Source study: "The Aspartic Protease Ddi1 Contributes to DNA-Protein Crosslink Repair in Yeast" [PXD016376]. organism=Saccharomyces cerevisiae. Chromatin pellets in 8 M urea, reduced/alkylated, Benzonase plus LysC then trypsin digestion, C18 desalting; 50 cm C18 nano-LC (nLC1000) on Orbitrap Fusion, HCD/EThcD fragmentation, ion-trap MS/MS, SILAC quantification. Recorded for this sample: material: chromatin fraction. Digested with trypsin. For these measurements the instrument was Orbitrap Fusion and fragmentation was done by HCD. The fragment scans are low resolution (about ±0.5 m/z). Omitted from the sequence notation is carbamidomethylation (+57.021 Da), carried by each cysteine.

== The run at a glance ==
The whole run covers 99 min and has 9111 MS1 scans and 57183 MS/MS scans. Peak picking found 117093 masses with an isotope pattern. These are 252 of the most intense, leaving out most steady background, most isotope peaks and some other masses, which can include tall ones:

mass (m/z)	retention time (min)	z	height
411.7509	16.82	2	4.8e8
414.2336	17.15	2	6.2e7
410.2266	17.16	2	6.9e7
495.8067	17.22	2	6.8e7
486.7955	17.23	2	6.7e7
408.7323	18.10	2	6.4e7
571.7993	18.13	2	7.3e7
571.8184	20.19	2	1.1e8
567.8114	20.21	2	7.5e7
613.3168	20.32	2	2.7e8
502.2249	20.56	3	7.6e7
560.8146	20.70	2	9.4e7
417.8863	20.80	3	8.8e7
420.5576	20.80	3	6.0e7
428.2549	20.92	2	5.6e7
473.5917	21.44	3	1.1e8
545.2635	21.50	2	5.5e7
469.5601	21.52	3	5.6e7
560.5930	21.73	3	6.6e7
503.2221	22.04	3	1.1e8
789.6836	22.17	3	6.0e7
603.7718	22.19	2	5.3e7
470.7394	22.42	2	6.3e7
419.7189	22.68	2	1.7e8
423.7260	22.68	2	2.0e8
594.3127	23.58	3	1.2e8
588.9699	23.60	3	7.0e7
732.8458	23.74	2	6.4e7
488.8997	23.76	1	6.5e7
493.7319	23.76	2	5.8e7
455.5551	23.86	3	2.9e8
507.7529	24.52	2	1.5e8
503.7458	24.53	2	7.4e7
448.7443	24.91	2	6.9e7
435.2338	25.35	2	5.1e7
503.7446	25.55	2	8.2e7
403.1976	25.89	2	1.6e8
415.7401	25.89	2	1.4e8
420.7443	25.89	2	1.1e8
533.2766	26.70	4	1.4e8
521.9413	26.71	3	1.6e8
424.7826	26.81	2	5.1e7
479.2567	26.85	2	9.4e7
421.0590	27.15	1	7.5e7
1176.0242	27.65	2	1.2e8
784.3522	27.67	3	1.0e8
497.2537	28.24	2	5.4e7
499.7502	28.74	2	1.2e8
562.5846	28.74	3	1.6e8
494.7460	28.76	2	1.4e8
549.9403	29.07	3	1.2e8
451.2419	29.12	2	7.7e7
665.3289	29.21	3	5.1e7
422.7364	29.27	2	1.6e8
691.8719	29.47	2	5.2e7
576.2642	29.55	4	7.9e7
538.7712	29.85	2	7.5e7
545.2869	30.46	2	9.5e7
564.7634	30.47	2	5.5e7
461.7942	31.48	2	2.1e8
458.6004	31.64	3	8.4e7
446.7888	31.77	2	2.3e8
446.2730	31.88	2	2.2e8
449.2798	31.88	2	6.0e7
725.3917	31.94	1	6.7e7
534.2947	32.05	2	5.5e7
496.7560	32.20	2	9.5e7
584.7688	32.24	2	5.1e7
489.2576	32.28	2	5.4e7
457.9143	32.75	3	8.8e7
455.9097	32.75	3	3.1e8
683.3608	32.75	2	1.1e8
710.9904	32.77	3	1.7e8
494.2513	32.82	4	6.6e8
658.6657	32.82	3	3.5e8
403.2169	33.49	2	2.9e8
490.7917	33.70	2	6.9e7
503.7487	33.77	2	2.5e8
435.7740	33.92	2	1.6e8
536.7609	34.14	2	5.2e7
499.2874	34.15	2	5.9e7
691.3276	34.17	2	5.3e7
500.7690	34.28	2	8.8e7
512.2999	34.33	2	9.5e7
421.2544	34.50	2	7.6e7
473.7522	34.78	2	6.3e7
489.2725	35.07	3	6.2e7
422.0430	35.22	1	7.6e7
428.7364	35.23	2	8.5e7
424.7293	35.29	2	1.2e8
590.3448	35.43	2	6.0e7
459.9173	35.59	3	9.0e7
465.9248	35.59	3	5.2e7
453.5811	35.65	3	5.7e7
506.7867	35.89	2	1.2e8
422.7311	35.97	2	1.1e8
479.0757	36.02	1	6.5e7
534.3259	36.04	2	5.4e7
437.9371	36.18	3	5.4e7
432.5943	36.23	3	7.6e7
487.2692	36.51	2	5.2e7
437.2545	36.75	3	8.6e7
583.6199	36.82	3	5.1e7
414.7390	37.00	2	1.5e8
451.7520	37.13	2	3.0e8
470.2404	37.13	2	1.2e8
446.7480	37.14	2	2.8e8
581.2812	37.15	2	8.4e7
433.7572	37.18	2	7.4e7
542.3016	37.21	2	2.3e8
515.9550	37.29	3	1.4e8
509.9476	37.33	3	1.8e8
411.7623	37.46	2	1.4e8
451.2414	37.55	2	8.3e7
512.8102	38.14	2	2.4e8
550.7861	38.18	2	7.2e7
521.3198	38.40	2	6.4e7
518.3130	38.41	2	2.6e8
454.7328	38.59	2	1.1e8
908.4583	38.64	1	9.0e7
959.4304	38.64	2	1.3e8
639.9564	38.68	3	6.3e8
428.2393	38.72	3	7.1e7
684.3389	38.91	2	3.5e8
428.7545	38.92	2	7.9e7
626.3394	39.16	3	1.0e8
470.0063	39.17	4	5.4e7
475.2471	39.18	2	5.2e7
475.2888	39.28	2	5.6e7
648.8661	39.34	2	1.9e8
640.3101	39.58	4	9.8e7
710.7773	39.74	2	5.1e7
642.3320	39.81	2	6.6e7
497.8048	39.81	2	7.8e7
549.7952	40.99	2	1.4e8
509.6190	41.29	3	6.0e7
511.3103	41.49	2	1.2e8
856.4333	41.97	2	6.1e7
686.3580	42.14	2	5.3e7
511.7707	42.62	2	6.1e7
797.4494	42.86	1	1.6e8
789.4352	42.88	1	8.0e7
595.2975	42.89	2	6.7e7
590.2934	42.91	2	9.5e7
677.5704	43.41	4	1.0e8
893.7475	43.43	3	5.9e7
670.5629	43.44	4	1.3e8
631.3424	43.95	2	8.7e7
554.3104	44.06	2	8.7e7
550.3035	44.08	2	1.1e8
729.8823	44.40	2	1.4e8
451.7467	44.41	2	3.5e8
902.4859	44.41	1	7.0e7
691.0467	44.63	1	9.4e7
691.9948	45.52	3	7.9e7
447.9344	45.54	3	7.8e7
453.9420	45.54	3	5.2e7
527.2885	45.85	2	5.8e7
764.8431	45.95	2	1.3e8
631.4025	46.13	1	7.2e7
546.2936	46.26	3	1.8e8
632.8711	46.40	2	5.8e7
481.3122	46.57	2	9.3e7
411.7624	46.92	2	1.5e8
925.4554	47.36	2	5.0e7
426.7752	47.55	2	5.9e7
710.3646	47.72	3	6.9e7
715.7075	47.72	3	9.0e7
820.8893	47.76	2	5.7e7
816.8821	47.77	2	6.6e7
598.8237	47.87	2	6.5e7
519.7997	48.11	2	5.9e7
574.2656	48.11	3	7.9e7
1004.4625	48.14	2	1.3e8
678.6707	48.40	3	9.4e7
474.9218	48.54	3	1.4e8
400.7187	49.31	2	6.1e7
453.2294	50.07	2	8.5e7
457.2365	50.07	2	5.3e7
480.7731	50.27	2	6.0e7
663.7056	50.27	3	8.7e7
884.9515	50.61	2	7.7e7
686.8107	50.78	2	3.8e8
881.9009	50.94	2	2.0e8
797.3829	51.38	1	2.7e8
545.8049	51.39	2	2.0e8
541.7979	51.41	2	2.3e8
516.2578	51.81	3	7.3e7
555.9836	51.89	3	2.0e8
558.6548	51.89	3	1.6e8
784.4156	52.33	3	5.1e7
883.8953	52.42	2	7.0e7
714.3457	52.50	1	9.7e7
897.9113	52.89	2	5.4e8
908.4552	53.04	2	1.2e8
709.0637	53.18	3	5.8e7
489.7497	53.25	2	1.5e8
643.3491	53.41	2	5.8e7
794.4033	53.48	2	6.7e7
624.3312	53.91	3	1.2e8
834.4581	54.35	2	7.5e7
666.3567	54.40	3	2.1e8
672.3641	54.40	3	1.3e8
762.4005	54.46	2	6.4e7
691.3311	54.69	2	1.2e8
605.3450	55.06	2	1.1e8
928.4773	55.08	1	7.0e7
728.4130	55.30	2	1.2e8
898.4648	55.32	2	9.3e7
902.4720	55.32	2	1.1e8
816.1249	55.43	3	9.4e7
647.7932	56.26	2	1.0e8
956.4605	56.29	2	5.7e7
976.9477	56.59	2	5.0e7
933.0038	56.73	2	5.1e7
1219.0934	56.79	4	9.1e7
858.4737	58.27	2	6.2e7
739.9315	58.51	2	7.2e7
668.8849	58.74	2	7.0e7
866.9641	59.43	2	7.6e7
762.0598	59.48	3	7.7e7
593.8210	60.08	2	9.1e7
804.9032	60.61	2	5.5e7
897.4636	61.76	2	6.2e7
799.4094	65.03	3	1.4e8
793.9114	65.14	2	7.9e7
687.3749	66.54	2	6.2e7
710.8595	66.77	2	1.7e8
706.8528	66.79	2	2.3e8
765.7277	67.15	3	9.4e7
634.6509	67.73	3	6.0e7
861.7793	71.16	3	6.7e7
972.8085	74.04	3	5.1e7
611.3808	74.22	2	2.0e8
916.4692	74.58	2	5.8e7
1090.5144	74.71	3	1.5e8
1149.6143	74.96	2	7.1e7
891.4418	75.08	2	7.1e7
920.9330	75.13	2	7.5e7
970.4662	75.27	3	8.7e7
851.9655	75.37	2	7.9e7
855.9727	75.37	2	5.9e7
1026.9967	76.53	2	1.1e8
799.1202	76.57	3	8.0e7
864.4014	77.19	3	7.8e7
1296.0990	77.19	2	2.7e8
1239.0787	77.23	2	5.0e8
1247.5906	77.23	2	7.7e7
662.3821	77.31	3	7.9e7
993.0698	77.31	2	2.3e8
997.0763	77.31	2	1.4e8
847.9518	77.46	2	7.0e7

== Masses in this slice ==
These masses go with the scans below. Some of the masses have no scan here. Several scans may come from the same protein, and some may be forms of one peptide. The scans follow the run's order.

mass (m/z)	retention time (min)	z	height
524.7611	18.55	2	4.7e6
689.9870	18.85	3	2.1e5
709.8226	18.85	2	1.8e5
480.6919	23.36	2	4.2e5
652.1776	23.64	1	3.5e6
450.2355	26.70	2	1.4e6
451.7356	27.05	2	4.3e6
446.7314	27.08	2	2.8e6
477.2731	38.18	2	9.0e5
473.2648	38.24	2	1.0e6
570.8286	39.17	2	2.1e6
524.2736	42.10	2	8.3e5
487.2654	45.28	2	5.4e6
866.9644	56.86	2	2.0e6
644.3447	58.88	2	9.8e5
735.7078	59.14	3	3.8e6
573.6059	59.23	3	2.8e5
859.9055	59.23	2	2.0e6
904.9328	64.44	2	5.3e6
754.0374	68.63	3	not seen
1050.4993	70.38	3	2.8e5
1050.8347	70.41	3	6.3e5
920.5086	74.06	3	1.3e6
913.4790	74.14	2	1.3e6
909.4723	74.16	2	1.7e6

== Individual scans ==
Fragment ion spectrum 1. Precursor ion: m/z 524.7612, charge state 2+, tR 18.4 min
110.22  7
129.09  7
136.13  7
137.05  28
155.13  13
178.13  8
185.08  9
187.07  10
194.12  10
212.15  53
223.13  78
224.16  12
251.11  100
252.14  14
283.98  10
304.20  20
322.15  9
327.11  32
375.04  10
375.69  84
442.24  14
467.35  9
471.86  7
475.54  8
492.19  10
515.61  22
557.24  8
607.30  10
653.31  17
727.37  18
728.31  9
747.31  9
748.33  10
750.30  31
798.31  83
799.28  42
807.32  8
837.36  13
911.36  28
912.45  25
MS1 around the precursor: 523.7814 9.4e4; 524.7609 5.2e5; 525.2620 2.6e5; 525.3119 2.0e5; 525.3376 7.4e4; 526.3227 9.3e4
Peak labels: 155.13 y1 | 212.15 y2 | 327.11 y3 | 442.24 y4 | 557.24 y5 | 727.37 y7 | 798.31 y8 | 911.36 y9 | 251.11 b2 | 322.15 b3 | 492.19 b5 | 607.30 b6 | 837.36 b8 | 137.05 y1-H2O | 194.12 y2-H2O | 653.31 y6-NH3 | 304.20 b3-H2O | 223.13 a2 | 515.61 prec-H2O++ | 728.31 y7 iso1 | 799.28 y8 iso1
Peptide matches: {"HLAGIDDDGK(+8.01)": "very strong"}
From: Asparagine synthetase [glutamine-hydrolyzing] 1 (ASN1, P49089)

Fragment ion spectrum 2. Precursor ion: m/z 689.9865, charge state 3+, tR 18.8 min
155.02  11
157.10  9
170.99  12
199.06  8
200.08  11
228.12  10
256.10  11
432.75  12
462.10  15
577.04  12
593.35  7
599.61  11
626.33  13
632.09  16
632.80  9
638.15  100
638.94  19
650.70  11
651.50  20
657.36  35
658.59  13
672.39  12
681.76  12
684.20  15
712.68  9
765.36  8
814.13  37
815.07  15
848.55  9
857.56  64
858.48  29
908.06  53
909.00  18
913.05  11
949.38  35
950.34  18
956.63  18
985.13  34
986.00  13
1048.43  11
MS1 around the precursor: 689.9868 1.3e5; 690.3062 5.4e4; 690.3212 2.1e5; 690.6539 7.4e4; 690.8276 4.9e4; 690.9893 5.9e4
Peak labels: 462.10 y3 | 577.04 y4 | 949.38 y8 | 1048.43 y9 | 593.35 y10++ | 657.36 y11++ | 814.13 y14++ | 857.56 y15++ | 908.06 y16++ | 956.63 y17++ | 638.15 y17+++ | 985.13 y18++ | 157.10 b2 | 632.80 b13++ | 684.20 prec-H2O+++ | 950.34 y8 iso1
Peptide matches: {"VGPTSGQQQHVSGNNDYNR(+10.01)": "very strong"}
From: Protein NAM8 (NAM8, Q00539)

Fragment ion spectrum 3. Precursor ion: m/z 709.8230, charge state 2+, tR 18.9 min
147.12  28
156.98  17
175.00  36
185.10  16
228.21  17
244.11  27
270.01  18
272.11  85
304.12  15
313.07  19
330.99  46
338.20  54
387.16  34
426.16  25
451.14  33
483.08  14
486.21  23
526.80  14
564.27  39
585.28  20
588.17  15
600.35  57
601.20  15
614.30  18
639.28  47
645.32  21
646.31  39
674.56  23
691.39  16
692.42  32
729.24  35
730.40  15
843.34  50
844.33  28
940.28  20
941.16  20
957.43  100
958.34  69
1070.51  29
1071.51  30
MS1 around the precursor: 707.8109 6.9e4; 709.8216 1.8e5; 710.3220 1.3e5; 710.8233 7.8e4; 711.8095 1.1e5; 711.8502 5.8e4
Peak labels: 185.10 y1 | 272.11 y2 | 387.16 y3 | 486.21 y4 | 600.35 y5 | 729.24 y6 | 843.34 y7 | 957.43 y8 | 1070.51 y9 | 175.00 b2 | 940.28 y8-NH3 | 526.80 y9-H2O++ | 156.98 b2-H2O | 244.11 b3-H2O | 330.99 b4-H2O | 147.12 a2 | 601.20 y5 iso1 | 730.40 y6 iso1 | 844.33 y7 iso1 | 958.34 y8 iso1
Peptide matches: {"SSSSLNNENVDSR(+10.01)": "very strong"}
From: Protein NAM8 (NAM8, Q00539)

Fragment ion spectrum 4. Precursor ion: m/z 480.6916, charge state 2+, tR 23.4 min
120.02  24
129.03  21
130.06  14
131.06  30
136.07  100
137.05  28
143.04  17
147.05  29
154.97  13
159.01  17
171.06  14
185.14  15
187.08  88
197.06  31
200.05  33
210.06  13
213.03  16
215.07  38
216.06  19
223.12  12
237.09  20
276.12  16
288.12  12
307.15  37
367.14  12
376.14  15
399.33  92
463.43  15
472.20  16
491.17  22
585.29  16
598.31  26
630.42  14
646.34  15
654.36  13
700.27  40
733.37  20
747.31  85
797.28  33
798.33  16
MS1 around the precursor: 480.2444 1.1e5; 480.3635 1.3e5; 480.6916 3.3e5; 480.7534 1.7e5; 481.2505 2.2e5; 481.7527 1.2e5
Peak labels: 147.05 y1 | 307.15 y2 | 585.29 y4 | 700.27 y5 | 797.28 y6 | 399.33 y6++ | 376.14 b3 | 654.36 b5 | 129.03 y1-H2O | 798.33 y6 iso1
Peptide matches: {"YPDYDCK": "very strong"}
From: Porphobilinogen deaminase (HEM3, P28789)

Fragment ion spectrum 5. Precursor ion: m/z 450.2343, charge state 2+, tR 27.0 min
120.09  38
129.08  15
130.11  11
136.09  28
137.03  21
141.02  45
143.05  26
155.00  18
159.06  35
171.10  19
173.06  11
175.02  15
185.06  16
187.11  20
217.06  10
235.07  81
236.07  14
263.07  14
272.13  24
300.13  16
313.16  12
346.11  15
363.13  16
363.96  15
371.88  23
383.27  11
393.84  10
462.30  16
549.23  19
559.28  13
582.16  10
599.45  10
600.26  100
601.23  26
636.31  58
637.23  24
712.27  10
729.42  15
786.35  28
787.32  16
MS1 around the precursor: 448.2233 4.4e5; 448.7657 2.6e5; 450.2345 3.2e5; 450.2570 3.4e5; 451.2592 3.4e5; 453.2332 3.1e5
Peak labels: 185.06 y1 | 313.16 y2 | 600.26 y5 | 786.35 y6 | 393.84 y6++ | 300.13 b2 | 272.13 a2 or y4++ | 159.06 imm(W) | 601.23 y5 iso1 | 787.32 y6 iso1
Peptide matches: {"LWGTEQR(+10.01)": "very strong"}
From: Aldehyde reductase YPR1 (YPR1, Q12458)

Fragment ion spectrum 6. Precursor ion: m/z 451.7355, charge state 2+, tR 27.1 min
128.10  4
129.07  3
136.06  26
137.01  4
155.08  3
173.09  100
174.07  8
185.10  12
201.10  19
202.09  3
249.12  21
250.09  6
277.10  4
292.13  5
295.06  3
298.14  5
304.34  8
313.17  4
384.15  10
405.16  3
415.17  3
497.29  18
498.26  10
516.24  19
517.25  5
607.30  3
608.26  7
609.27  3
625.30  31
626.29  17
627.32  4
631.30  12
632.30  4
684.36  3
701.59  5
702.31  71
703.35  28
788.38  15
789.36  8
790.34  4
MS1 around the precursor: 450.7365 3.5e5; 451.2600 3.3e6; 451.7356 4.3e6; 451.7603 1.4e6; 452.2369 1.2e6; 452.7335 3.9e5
Peak labels: 185.10 y1 | 415.17 y3 | 516.24 y4 | 631.30 y5 | 702.31 y6 | 201.10 b2 | 298.14 y2-H2O | 684.36 y6-H2O | 173.09 a2 | 517.25 y4 iso1 | 632.30 y5 iso1 | 703.35 y6 iso1
Peptide matches: {"TVADTVMR(+10.01)": "very strong"}
From: Asparagine synthetase [glutamine-hydrolyzing] 1 (ASN1, P49089)

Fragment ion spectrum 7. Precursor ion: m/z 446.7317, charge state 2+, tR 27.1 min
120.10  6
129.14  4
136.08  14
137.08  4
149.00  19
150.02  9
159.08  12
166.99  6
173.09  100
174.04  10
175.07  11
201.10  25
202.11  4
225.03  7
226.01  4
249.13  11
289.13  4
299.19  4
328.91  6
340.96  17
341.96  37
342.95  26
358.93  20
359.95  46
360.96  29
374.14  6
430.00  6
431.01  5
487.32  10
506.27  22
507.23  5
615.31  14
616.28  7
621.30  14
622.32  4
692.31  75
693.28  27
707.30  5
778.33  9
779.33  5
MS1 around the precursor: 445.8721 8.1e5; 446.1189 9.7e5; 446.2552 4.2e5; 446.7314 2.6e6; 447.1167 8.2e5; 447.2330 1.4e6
Relative to scan 6, this peptide measures about 10.01 Da lighter. The peaks in common include that scan's b2. Shifted by that mass: scan 6's y1 to 175.07, y4 to 506.27, y5 to 621.30, y6 to 692.31.
Peak labels: 175.07 y1 | 506.27 y4 | 621.30 y5 | 692.31 y6 | 201.10 b2 | 289.13 y2-NH3 | 173.09 a2 | 507.23 y4 iso1 | 622.32 y5 iso1 | 693.28 y6 iso1
Peptide matches: {"TVADTVMR": "very strong"}
From: Asparagine synthetase [glutamine-hydrolyzing] 1 (ASN1, P49089)

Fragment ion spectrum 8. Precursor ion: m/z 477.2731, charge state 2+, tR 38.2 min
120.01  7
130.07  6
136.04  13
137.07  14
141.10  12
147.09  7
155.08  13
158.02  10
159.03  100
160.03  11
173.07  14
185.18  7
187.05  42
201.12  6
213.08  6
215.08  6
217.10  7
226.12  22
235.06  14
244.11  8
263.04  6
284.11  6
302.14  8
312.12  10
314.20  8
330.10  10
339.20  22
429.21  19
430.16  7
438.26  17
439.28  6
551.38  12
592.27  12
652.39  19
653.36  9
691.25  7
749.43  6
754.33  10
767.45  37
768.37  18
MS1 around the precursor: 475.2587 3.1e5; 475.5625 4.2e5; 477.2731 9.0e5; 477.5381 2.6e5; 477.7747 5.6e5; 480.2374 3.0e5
Peak labels: 155.08 y1 | 226.12 y2 | 339.20 y3 | 438.26 y4 | 551.38 y5 | 652.39 y6 | 767.45 y7 | 187.05 b2 | 302.14 b3 | 137.07 y1-H2O | 749.43 y7-H2O | 284.11 b3-H2O | 159.03 a2 | 439.28 y4 iso1 | 653.36 y6 iso1 | 768.37 y7 iso1
Peptide matches: {"DADTLVIAK(+8.01)": "very strong"}
From: Sterol esterase TGL1 (TGL1, P34163)

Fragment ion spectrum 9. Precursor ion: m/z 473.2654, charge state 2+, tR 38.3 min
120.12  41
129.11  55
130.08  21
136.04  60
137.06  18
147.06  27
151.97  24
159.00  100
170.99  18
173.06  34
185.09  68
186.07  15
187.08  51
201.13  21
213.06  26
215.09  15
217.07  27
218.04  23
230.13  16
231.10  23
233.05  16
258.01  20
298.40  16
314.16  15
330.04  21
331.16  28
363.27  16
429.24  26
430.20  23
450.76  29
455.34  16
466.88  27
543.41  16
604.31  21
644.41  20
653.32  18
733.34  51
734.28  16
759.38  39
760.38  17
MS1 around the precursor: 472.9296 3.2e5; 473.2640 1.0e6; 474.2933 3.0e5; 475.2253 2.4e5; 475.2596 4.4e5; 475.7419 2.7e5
Against scan 8, the neutral mass is about 8.02 Da lighter. Recurring here: that scan's b2. Shifted by that mass: scan 8's y1 to 147.06, y2 to 218.04, y3 to 331.16, y4 to 430.20, y5 to 543.41.
Peak labels: 147.06 y1 | 218.04 y2 | 331.16 y3 | 430.20 y4 | 543.41 y5 | 644.41 y6 | 759.38 y7 | 187.08 b2 | 129.11 y1-H2O | 314.16 y3-NH3 | 159.00 a2 | 760.38 y7 iso1
Peptide matches: {"DADTLVIAK": "very strong"}
From: Sterol esterase TGL1 (TGL1, P34163)

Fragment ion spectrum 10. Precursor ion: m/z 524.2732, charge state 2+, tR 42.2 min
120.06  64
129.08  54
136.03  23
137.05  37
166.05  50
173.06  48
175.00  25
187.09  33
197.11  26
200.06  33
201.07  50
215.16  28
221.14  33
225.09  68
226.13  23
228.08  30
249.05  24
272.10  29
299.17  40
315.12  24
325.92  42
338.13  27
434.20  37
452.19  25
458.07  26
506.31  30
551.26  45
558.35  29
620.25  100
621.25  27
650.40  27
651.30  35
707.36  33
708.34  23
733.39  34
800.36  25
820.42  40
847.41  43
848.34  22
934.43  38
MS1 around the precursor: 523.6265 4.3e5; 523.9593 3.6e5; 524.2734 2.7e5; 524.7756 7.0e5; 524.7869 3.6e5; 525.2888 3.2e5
Peak labels: 175.00 y1 | 434.20 y3 | 620.25 y4 | 733.39 y5 | 847.41 y6 | 934.43 y7 | 201.07 b2 | 315.12 b3 | 173.06 a2 | 621.25 y4 iso1 | 848.34 y6 iso1
Peptide matches: {"LSNIWMQR": "very strong"}
From: Mediator of RNA polymerase II transcription subunit 20 (SRB2, P34162)

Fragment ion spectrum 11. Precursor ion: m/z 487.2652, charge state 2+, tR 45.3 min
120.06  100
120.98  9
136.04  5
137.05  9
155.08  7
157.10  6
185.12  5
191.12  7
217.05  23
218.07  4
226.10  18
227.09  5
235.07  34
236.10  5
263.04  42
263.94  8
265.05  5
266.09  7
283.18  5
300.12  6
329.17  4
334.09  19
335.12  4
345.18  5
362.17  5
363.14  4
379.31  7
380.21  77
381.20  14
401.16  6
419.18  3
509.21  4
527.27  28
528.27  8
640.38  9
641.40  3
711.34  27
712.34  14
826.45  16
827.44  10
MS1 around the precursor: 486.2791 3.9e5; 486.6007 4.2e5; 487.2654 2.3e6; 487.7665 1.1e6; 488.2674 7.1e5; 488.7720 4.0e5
Peak labels: 155.08 y1 | 283.18 y2 | 380.21 y3 | 527.27 y4 | 640.38 y5 | 711.34 y6 | 826.45 y7 | 263.04 b2 | 334.09 b3 | 137.05 y1-H2O | 266.09 y2-NH3 | 362.17 y3-H2O | 235.07 a2 | 419.18 a4 | 381.20 y3 iso1 | 528.27 y4 iso1 | 641.40 y5 iso1 | 712.34 y6 iso1 | 827.44 y7 iso1
Peptide matches: {"FDALFPQK(+8.01)": "very strong"}
From: Asparagine synthetase [glutamine-hydrolyzing] 1 (ASN1, P49089)

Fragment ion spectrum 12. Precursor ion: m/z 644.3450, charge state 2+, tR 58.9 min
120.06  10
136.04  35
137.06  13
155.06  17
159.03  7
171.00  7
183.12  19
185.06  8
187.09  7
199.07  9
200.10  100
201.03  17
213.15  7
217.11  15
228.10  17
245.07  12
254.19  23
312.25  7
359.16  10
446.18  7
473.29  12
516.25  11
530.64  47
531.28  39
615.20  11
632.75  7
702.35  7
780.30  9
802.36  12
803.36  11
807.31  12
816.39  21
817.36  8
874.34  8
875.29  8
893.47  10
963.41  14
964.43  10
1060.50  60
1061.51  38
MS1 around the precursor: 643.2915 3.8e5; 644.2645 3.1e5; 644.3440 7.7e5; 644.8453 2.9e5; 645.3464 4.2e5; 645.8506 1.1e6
Peak labels: 155.06 y1 | 254.19 y2 | 516.25 y4 | 615.20 y5 | 702.35 y6 | 816.39 y7 | 963.41 y8 | 1060.50 y9 | 530.64 y9++ | 228.10 b2 | 473.29 y8-H2O++ | 200.10 a2 | 120.06 imm(F) | 817.36 y7 iso1 | 964.43 y8 iso1 | 1061.51 y9 iso1
Peptide matches: {"NLPFNSVFDVK(+8.01)": "very strong"}
From: Sterol esterase TGL1 (TGL1, P34163)

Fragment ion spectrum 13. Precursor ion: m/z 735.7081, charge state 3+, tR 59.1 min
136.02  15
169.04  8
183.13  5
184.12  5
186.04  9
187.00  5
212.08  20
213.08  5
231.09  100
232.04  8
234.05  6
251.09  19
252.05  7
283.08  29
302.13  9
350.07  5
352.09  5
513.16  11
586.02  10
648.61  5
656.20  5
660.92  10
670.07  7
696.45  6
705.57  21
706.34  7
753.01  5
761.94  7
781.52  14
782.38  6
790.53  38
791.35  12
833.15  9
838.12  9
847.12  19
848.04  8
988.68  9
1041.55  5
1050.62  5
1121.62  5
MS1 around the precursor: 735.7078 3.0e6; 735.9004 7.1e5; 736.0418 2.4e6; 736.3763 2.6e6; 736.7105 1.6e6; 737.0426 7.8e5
Peak labels: 231.09 y2 | 302.13 y3 | 513.16 y5 | 251.09 b2 | 352.09 b3 | 212.08 b4++ | 670.07 b12++ | 705.57 b13++ | 790.53 b15++ | 847.12 b16++ | 660.92 b12-H2O++ | 696.45 b13-H2O++ | 753.01 b14-H2O++ | 781.52 b15-H2O++ | 838.12 b16-H2O++
Peptide matches: {"LHTAGWTSLHSFAIGLPNAPD": "very strong"}
From: Asparagine synthetase [glutamine-hydrolyzing] 1 (ASN1, P49089)

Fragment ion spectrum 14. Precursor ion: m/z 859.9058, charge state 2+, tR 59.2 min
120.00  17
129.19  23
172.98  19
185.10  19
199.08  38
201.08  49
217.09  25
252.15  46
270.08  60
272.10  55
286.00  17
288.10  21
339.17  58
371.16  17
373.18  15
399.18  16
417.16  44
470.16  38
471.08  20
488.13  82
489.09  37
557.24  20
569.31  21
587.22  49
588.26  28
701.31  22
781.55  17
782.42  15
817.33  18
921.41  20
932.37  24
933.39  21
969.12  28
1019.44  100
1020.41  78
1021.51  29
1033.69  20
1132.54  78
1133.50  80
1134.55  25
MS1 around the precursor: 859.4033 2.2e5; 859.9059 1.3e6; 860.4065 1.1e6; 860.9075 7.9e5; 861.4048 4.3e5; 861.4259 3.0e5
Peak labels: 252.15 y2 | 339.17 y3 | 557.24 y5 | 817.33 y7 | 932.37 y8 | 1019.44 y9 | 1132.54 y10 | 217.09 b2 | 288.10 b3 | 417.16 b4 | 488.13 b5 | 587.22 b6 | 199.08 b2-H2O | 270.08 b3-H2O | 399.18 b4-H2O | 470.16 b5-H2O | 569.31 b6-H2O | 120.00 imm(F) | 1020.41 y9 iso1
Peptide matches: {"DTAEAVISDEMFASPK(+8.01)": "very strong"}
From: Asparagine synthetase [glutamine-hydrolyzing] 1 (ASN1, P49089)

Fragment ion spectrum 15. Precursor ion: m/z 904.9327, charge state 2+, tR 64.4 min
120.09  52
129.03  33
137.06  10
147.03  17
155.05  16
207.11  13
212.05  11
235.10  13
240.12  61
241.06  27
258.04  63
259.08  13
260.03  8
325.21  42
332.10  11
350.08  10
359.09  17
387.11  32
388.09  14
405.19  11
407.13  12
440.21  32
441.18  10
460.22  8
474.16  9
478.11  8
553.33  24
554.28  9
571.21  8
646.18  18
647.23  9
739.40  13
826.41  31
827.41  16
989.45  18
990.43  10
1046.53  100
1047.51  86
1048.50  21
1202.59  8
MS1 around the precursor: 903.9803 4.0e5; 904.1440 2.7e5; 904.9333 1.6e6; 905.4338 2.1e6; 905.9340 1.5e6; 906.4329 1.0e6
Peak labels: 155.05 y1 | 325.21 y3 | 440.21 y4 | 553.33 y5 | 739.40 y6 | 826.41 y7 | 989.45 y8 | 1046.53 y9 | 1202.59 y11 | 258.04 b2 | 405.19 b3 | 137.06 y1-H2O | 240.12 b2-H2O | 387.11 b3-H2O | 474.16 b4-H2O | 646.18 b6-H2O | 120.09 imm(F) | 441.18 y4 iso1 | 554.28 y5 iso1 | 827.41 y7 iso1 | 990.43 y8 iso1
Peptide matches: {"EQFSDGVGYSWIDGLK(+8.01)": "very strong"}
From: Asparagine synthetase [glutamine-hydrolyzing] 1 (ASN1, P49089)

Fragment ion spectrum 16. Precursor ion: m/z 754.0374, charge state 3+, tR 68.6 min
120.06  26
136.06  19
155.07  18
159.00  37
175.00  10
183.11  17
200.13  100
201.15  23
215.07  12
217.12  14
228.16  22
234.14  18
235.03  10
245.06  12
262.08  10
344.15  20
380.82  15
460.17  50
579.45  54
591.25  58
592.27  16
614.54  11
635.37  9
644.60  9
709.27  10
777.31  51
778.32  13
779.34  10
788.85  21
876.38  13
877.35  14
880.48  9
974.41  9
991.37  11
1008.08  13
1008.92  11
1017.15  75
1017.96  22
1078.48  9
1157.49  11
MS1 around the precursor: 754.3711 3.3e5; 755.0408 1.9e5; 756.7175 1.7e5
Peak labels: 175.00 y1 | 460.17 y4 | 591.25 y5 | 777.31 y6 | 876.38 y7 | 991.37 y8 | 788.85 y13++ | 1017.15 y17++ | 228.16 b2 | 635.37 b11++ | 974.41 y8-NH3 | 1008.08 y17-H2O++ | 200.13 a2 | 120.06 imm(F) | 136.06 imm(Y) | 159.00 imm(W) | 592.27 y5 iso1 | 778.32 y6 iso1
Peptide matches: {"NLPFVLHDLGYDVWMGNNR": "strong"}
From: Sterol esterase TGL1 (TGL1, P34163)

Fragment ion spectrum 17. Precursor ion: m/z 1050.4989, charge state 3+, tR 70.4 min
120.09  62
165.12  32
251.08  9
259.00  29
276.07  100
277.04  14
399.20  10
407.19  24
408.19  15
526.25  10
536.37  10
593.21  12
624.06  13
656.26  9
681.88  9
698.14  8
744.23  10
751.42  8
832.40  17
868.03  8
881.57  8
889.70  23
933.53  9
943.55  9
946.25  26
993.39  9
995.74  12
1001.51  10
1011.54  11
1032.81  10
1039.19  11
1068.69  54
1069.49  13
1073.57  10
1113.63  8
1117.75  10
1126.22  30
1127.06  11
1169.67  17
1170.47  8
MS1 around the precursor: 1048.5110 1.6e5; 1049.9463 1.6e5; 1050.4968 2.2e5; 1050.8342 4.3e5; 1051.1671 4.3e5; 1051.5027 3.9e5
Peak labels: 681.88 y11++ | 832.40 y14++ | 889.70 y15++ | 1011.54 y17++ | 1068.69 y18++ | 1126.22 y19++ | 751.42 y19+++ | 1169.67 y20++ | 1001.51 y25+++ | 407.19 b3 | 259.00 b2-NH3 or y2-NH3 | 276.07 y2 or b2 | 526.25 a4 or y13+++ | 946.25 y16++ or y8 | 120.09 imm(F)
Peptide matches: {"FQMFEESDNMLNSLTRPYQIANFPTR": "moderate", "FQMFEESDNMLNSLTRPYQIANFTPR": "very weak"}
From: Sterol esterase TGL1 (TGL1, P34163), if the peptide is right

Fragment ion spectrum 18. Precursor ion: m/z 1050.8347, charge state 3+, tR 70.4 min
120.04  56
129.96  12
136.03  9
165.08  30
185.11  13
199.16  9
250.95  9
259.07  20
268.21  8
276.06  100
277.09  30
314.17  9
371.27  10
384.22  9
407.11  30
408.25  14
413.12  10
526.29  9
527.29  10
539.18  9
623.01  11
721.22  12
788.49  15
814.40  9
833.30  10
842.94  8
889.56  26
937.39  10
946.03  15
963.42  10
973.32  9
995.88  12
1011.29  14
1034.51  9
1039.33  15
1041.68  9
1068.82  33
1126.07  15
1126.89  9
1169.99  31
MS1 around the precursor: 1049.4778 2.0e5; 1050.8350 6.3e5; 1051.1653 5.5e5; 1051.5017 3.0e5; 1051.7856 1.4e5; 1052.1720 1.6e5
Peak labels: 889.56 y15++ | 946.03 y16++ | 1011.29 y17++ | 1068.82 y18++ | 1126.07 y19++ | 1169.99 y20++ | 407.11 b3 | 963.42 b16-H2O++ | 259.07 b2-NH3 or y2-NH3 | 276.06 y2 or b2 | 526.29 y13+++ or a4 | 120.04 imm(F) | 136.03 imm(Y)
Peptide matches: {"FQMFEESDNMLNSLTRPYQIANFPTR isolated at M+1": "moderate", "FQMFEESDNMLNSLTRPYQIANFTPR isolated at M+1": "very weak"}
From: Sterol esterase TGL1 (TGL1, P34163), if the peptide is right

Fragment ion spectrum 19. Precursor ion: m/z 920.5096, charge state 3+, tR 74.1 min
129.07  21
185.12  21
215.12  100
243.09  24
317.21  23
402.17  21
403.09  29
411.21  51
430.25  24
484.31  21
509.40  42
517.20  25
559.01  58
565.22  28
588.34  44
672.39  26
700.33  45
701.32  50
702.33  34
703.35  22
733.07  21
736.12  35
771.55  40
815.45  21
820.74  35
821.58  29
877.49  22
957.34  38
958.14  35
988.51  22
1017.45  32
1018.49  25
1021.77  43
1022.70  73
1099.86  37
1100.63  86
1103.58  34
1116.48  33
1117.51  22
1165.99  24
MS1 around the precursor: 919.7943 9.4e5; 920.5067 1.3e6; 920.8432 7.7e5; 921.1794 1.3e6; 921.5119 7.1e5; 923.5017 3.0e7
Peak labels: 317.21 y3 | 430.25 y4 | 517.20 y5 | 588.34 y6 | 701.32 y7 | 988.51 y10 | 1103.58 y11 | 700.33 b6 | 1017.45 b9 | 509.40 b9++ | 1116.48 b10 | 559.01 b10++ | 1165.99 b23++ | 877.49 b17-H2O++ | 129.07 a1 | 1018.49 b9 iso1 | 1117.51 b10 iso1
Peptide matches: {"RLMAEVPYGVLLSGGLDSSLIASIAAR": "strong"}
From: Asparagine synthetase [glutamine-hydrolyzing] 1 (ASN1, P49089)

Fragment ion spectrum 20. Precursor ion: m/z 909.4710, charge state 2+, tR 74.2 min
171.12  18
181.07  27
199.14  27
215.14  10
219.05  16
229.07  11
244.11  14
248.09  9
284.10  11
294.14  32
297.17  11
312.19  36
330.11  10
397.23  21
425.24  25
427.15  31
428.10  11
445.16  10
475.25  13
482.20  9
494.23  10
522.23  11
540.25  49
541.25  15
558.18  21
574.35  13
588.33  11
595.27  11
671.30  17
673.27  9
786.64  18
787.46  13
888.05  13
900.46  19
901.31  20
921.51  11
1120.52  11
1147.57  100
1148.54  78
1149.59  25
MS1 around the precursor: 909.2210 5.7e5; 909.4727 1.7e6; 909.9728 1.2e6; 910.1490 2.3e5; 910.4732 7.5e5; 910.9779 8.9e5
Peak labels: 248.09 y2 | 475.25 y5 | 588.33 y6 | 921.51 y9 | 1147.57 y11 | 574.35 y11++ | 786.64 y15++ | 445.16 b4 | 558.18 b5 | 671.30 b6 | 229.07 b2-H2O | 427.15 b4-H2O | 540.25 b5-H2O | 219.05 a2 | 900.46 prec-H2O++ | 428.10 b4-H2O iso1 | 541.25 b5-H2O iso1 | 1148.54 y11 iso1
Peptide matches: {"DMPTLLPEGFELGGITK": "very strong"}
From: Porphobilinogen deaminase (HEM3, P28789)

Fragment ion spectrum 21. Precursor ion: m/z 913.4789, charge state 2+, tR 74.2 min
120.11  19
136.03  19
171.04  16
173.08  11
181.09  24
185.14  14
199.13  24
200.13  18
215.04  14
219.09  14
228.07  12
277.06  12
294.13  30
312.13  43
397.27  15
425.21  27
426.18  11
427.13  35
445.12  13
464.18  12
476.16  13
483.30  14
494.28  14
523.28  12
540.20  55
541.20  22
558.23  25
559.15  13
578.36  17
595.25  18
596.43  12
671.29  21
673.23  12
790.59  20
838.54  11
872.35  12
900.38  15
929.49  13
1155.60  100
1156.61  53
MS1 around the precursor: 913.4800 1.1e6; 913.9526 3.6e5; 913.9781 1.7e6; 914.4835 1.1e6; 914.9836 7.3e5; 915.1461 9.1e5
Compared with scan 20, this peptide measures about 8.02 Da heavier. The peaks in common include scan 20's b4, b5 and b6. Moved by the same mass, divided by the ion's charge: that scan's y5 to 483.30, y9 to 929.49, y11 to 1155.60, y15++ to 790.59.
Peak labels: 483.30 y5 | 872.35 y8 | 929.49 y9 | 1155.60 y11 | 790.59 y15++ | 445.12 b4 | 558.23 b5 | 671.29 b6 | 427.13 b4-H2O | 540.20 b5-H2O | 219.09 a2 | 578.36 y6-H2O or y11++ | 120.11 imm(F) | 541.20 b5-H2O iso1 | 1156.61 y11 iso1
Peptide matches: {"DMPTLLPEGFELGGITK(+8.01)": "very strong"}
From: Porphobilinogen deaminase (HEM3, P28789)

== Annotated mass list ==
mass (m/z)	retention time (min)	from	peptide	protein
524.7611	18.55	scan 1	HLAGIDDDGK(+8.01)	ASN1
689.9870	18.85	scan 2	VGPTSGQQQHVSGNNDYNR(+10.01)	NAM8
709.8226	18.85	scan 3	SSSSLNNENVDSR(+10.01)	NAM8
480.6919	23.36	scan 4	YPDYDCK	HEM3
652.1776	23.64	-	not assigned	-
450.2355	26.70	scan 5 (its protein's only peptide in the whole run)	LWGTEQR(+10.01)	YPR1 (rests on one peptide)
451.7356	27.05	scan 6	TVADTVMR(+10.01)	ASN1
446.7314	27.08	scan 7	TVADTVMR	ASN1
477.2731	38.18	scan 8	DADTLVIAK(+8.01)	TGL1
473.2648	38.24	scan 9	DADTLVIAK	TGL1
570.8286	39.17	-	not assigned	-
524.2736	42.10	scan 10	LSNIWMQR	SRB2
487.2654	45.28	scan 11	FDALFPQK(+8.01)	ASN1
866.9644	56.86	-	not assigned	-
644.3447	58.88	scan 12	NLPFNSVFDVK(+8.01)	TGL1
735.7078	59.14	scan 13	LHTAGWTSLHSFAIGLPNAPD	ASN1
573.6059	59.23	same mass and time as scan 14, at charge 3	DTAEAVISDEMFASPK(+8.01)	ASN1
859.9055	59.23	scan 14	DTAEAVISDEMFASPK(+8.01)	ASN1
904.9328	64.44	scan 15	EQFSDGVGYSWIDGLK(+8.01)	ASN1
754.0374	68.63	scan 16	NLPFVLHDLGYDVWMGNNR	TGL1
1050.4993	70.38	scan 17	FQMFEESDNMLNSLTRPYQIANFPTR (uncertain)	TGL1, if the peptide is right
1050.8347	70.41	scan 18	FQMFEESDNMLNSLTRPYQIANFPTR isolated at M+1 (uncertain)	TGL1, if the peptide is right
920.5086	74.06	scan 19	RLMAEVPYGVLLSGGLDSSLIASIAAR	ASN1
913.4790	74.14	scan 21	DMPTLLPEGFELGGITK(+8.01)	HEM3
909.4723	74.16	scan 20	DMPTLLPEGFELGGITK	HEM3

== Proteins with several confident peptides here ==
- Scans 1, 6, 7, 11, 13, 14, 15 and 19: 7 peptides of Asparagine synthetase [glutamine-hydrolyzing] 1 (ASN1, P49089). These scans cover residues 223-249, 269-299, 480-511 and 531-546 of its 572 residues.
- Scans 2 and 3: 2 peptides of Protein NAM8 (NAM8, Q00539). These scans cover residues 237-268 of its 523 residues.
- Scans 4, 20 and 21: 2 peptides of Porphobilinogen deaminase (HEM3, P28789). These scans cover residues 31-37 and 88-104 of its 327 residues.
- Scans 8, 9, 12 and 16: 3 peptides of Sterol esterase TGL1 (TGL1, P34163). These scans cover residues 130-148, 380-390 and 404-412 of its 548 residues. Scans 17 and 18 may belong here too.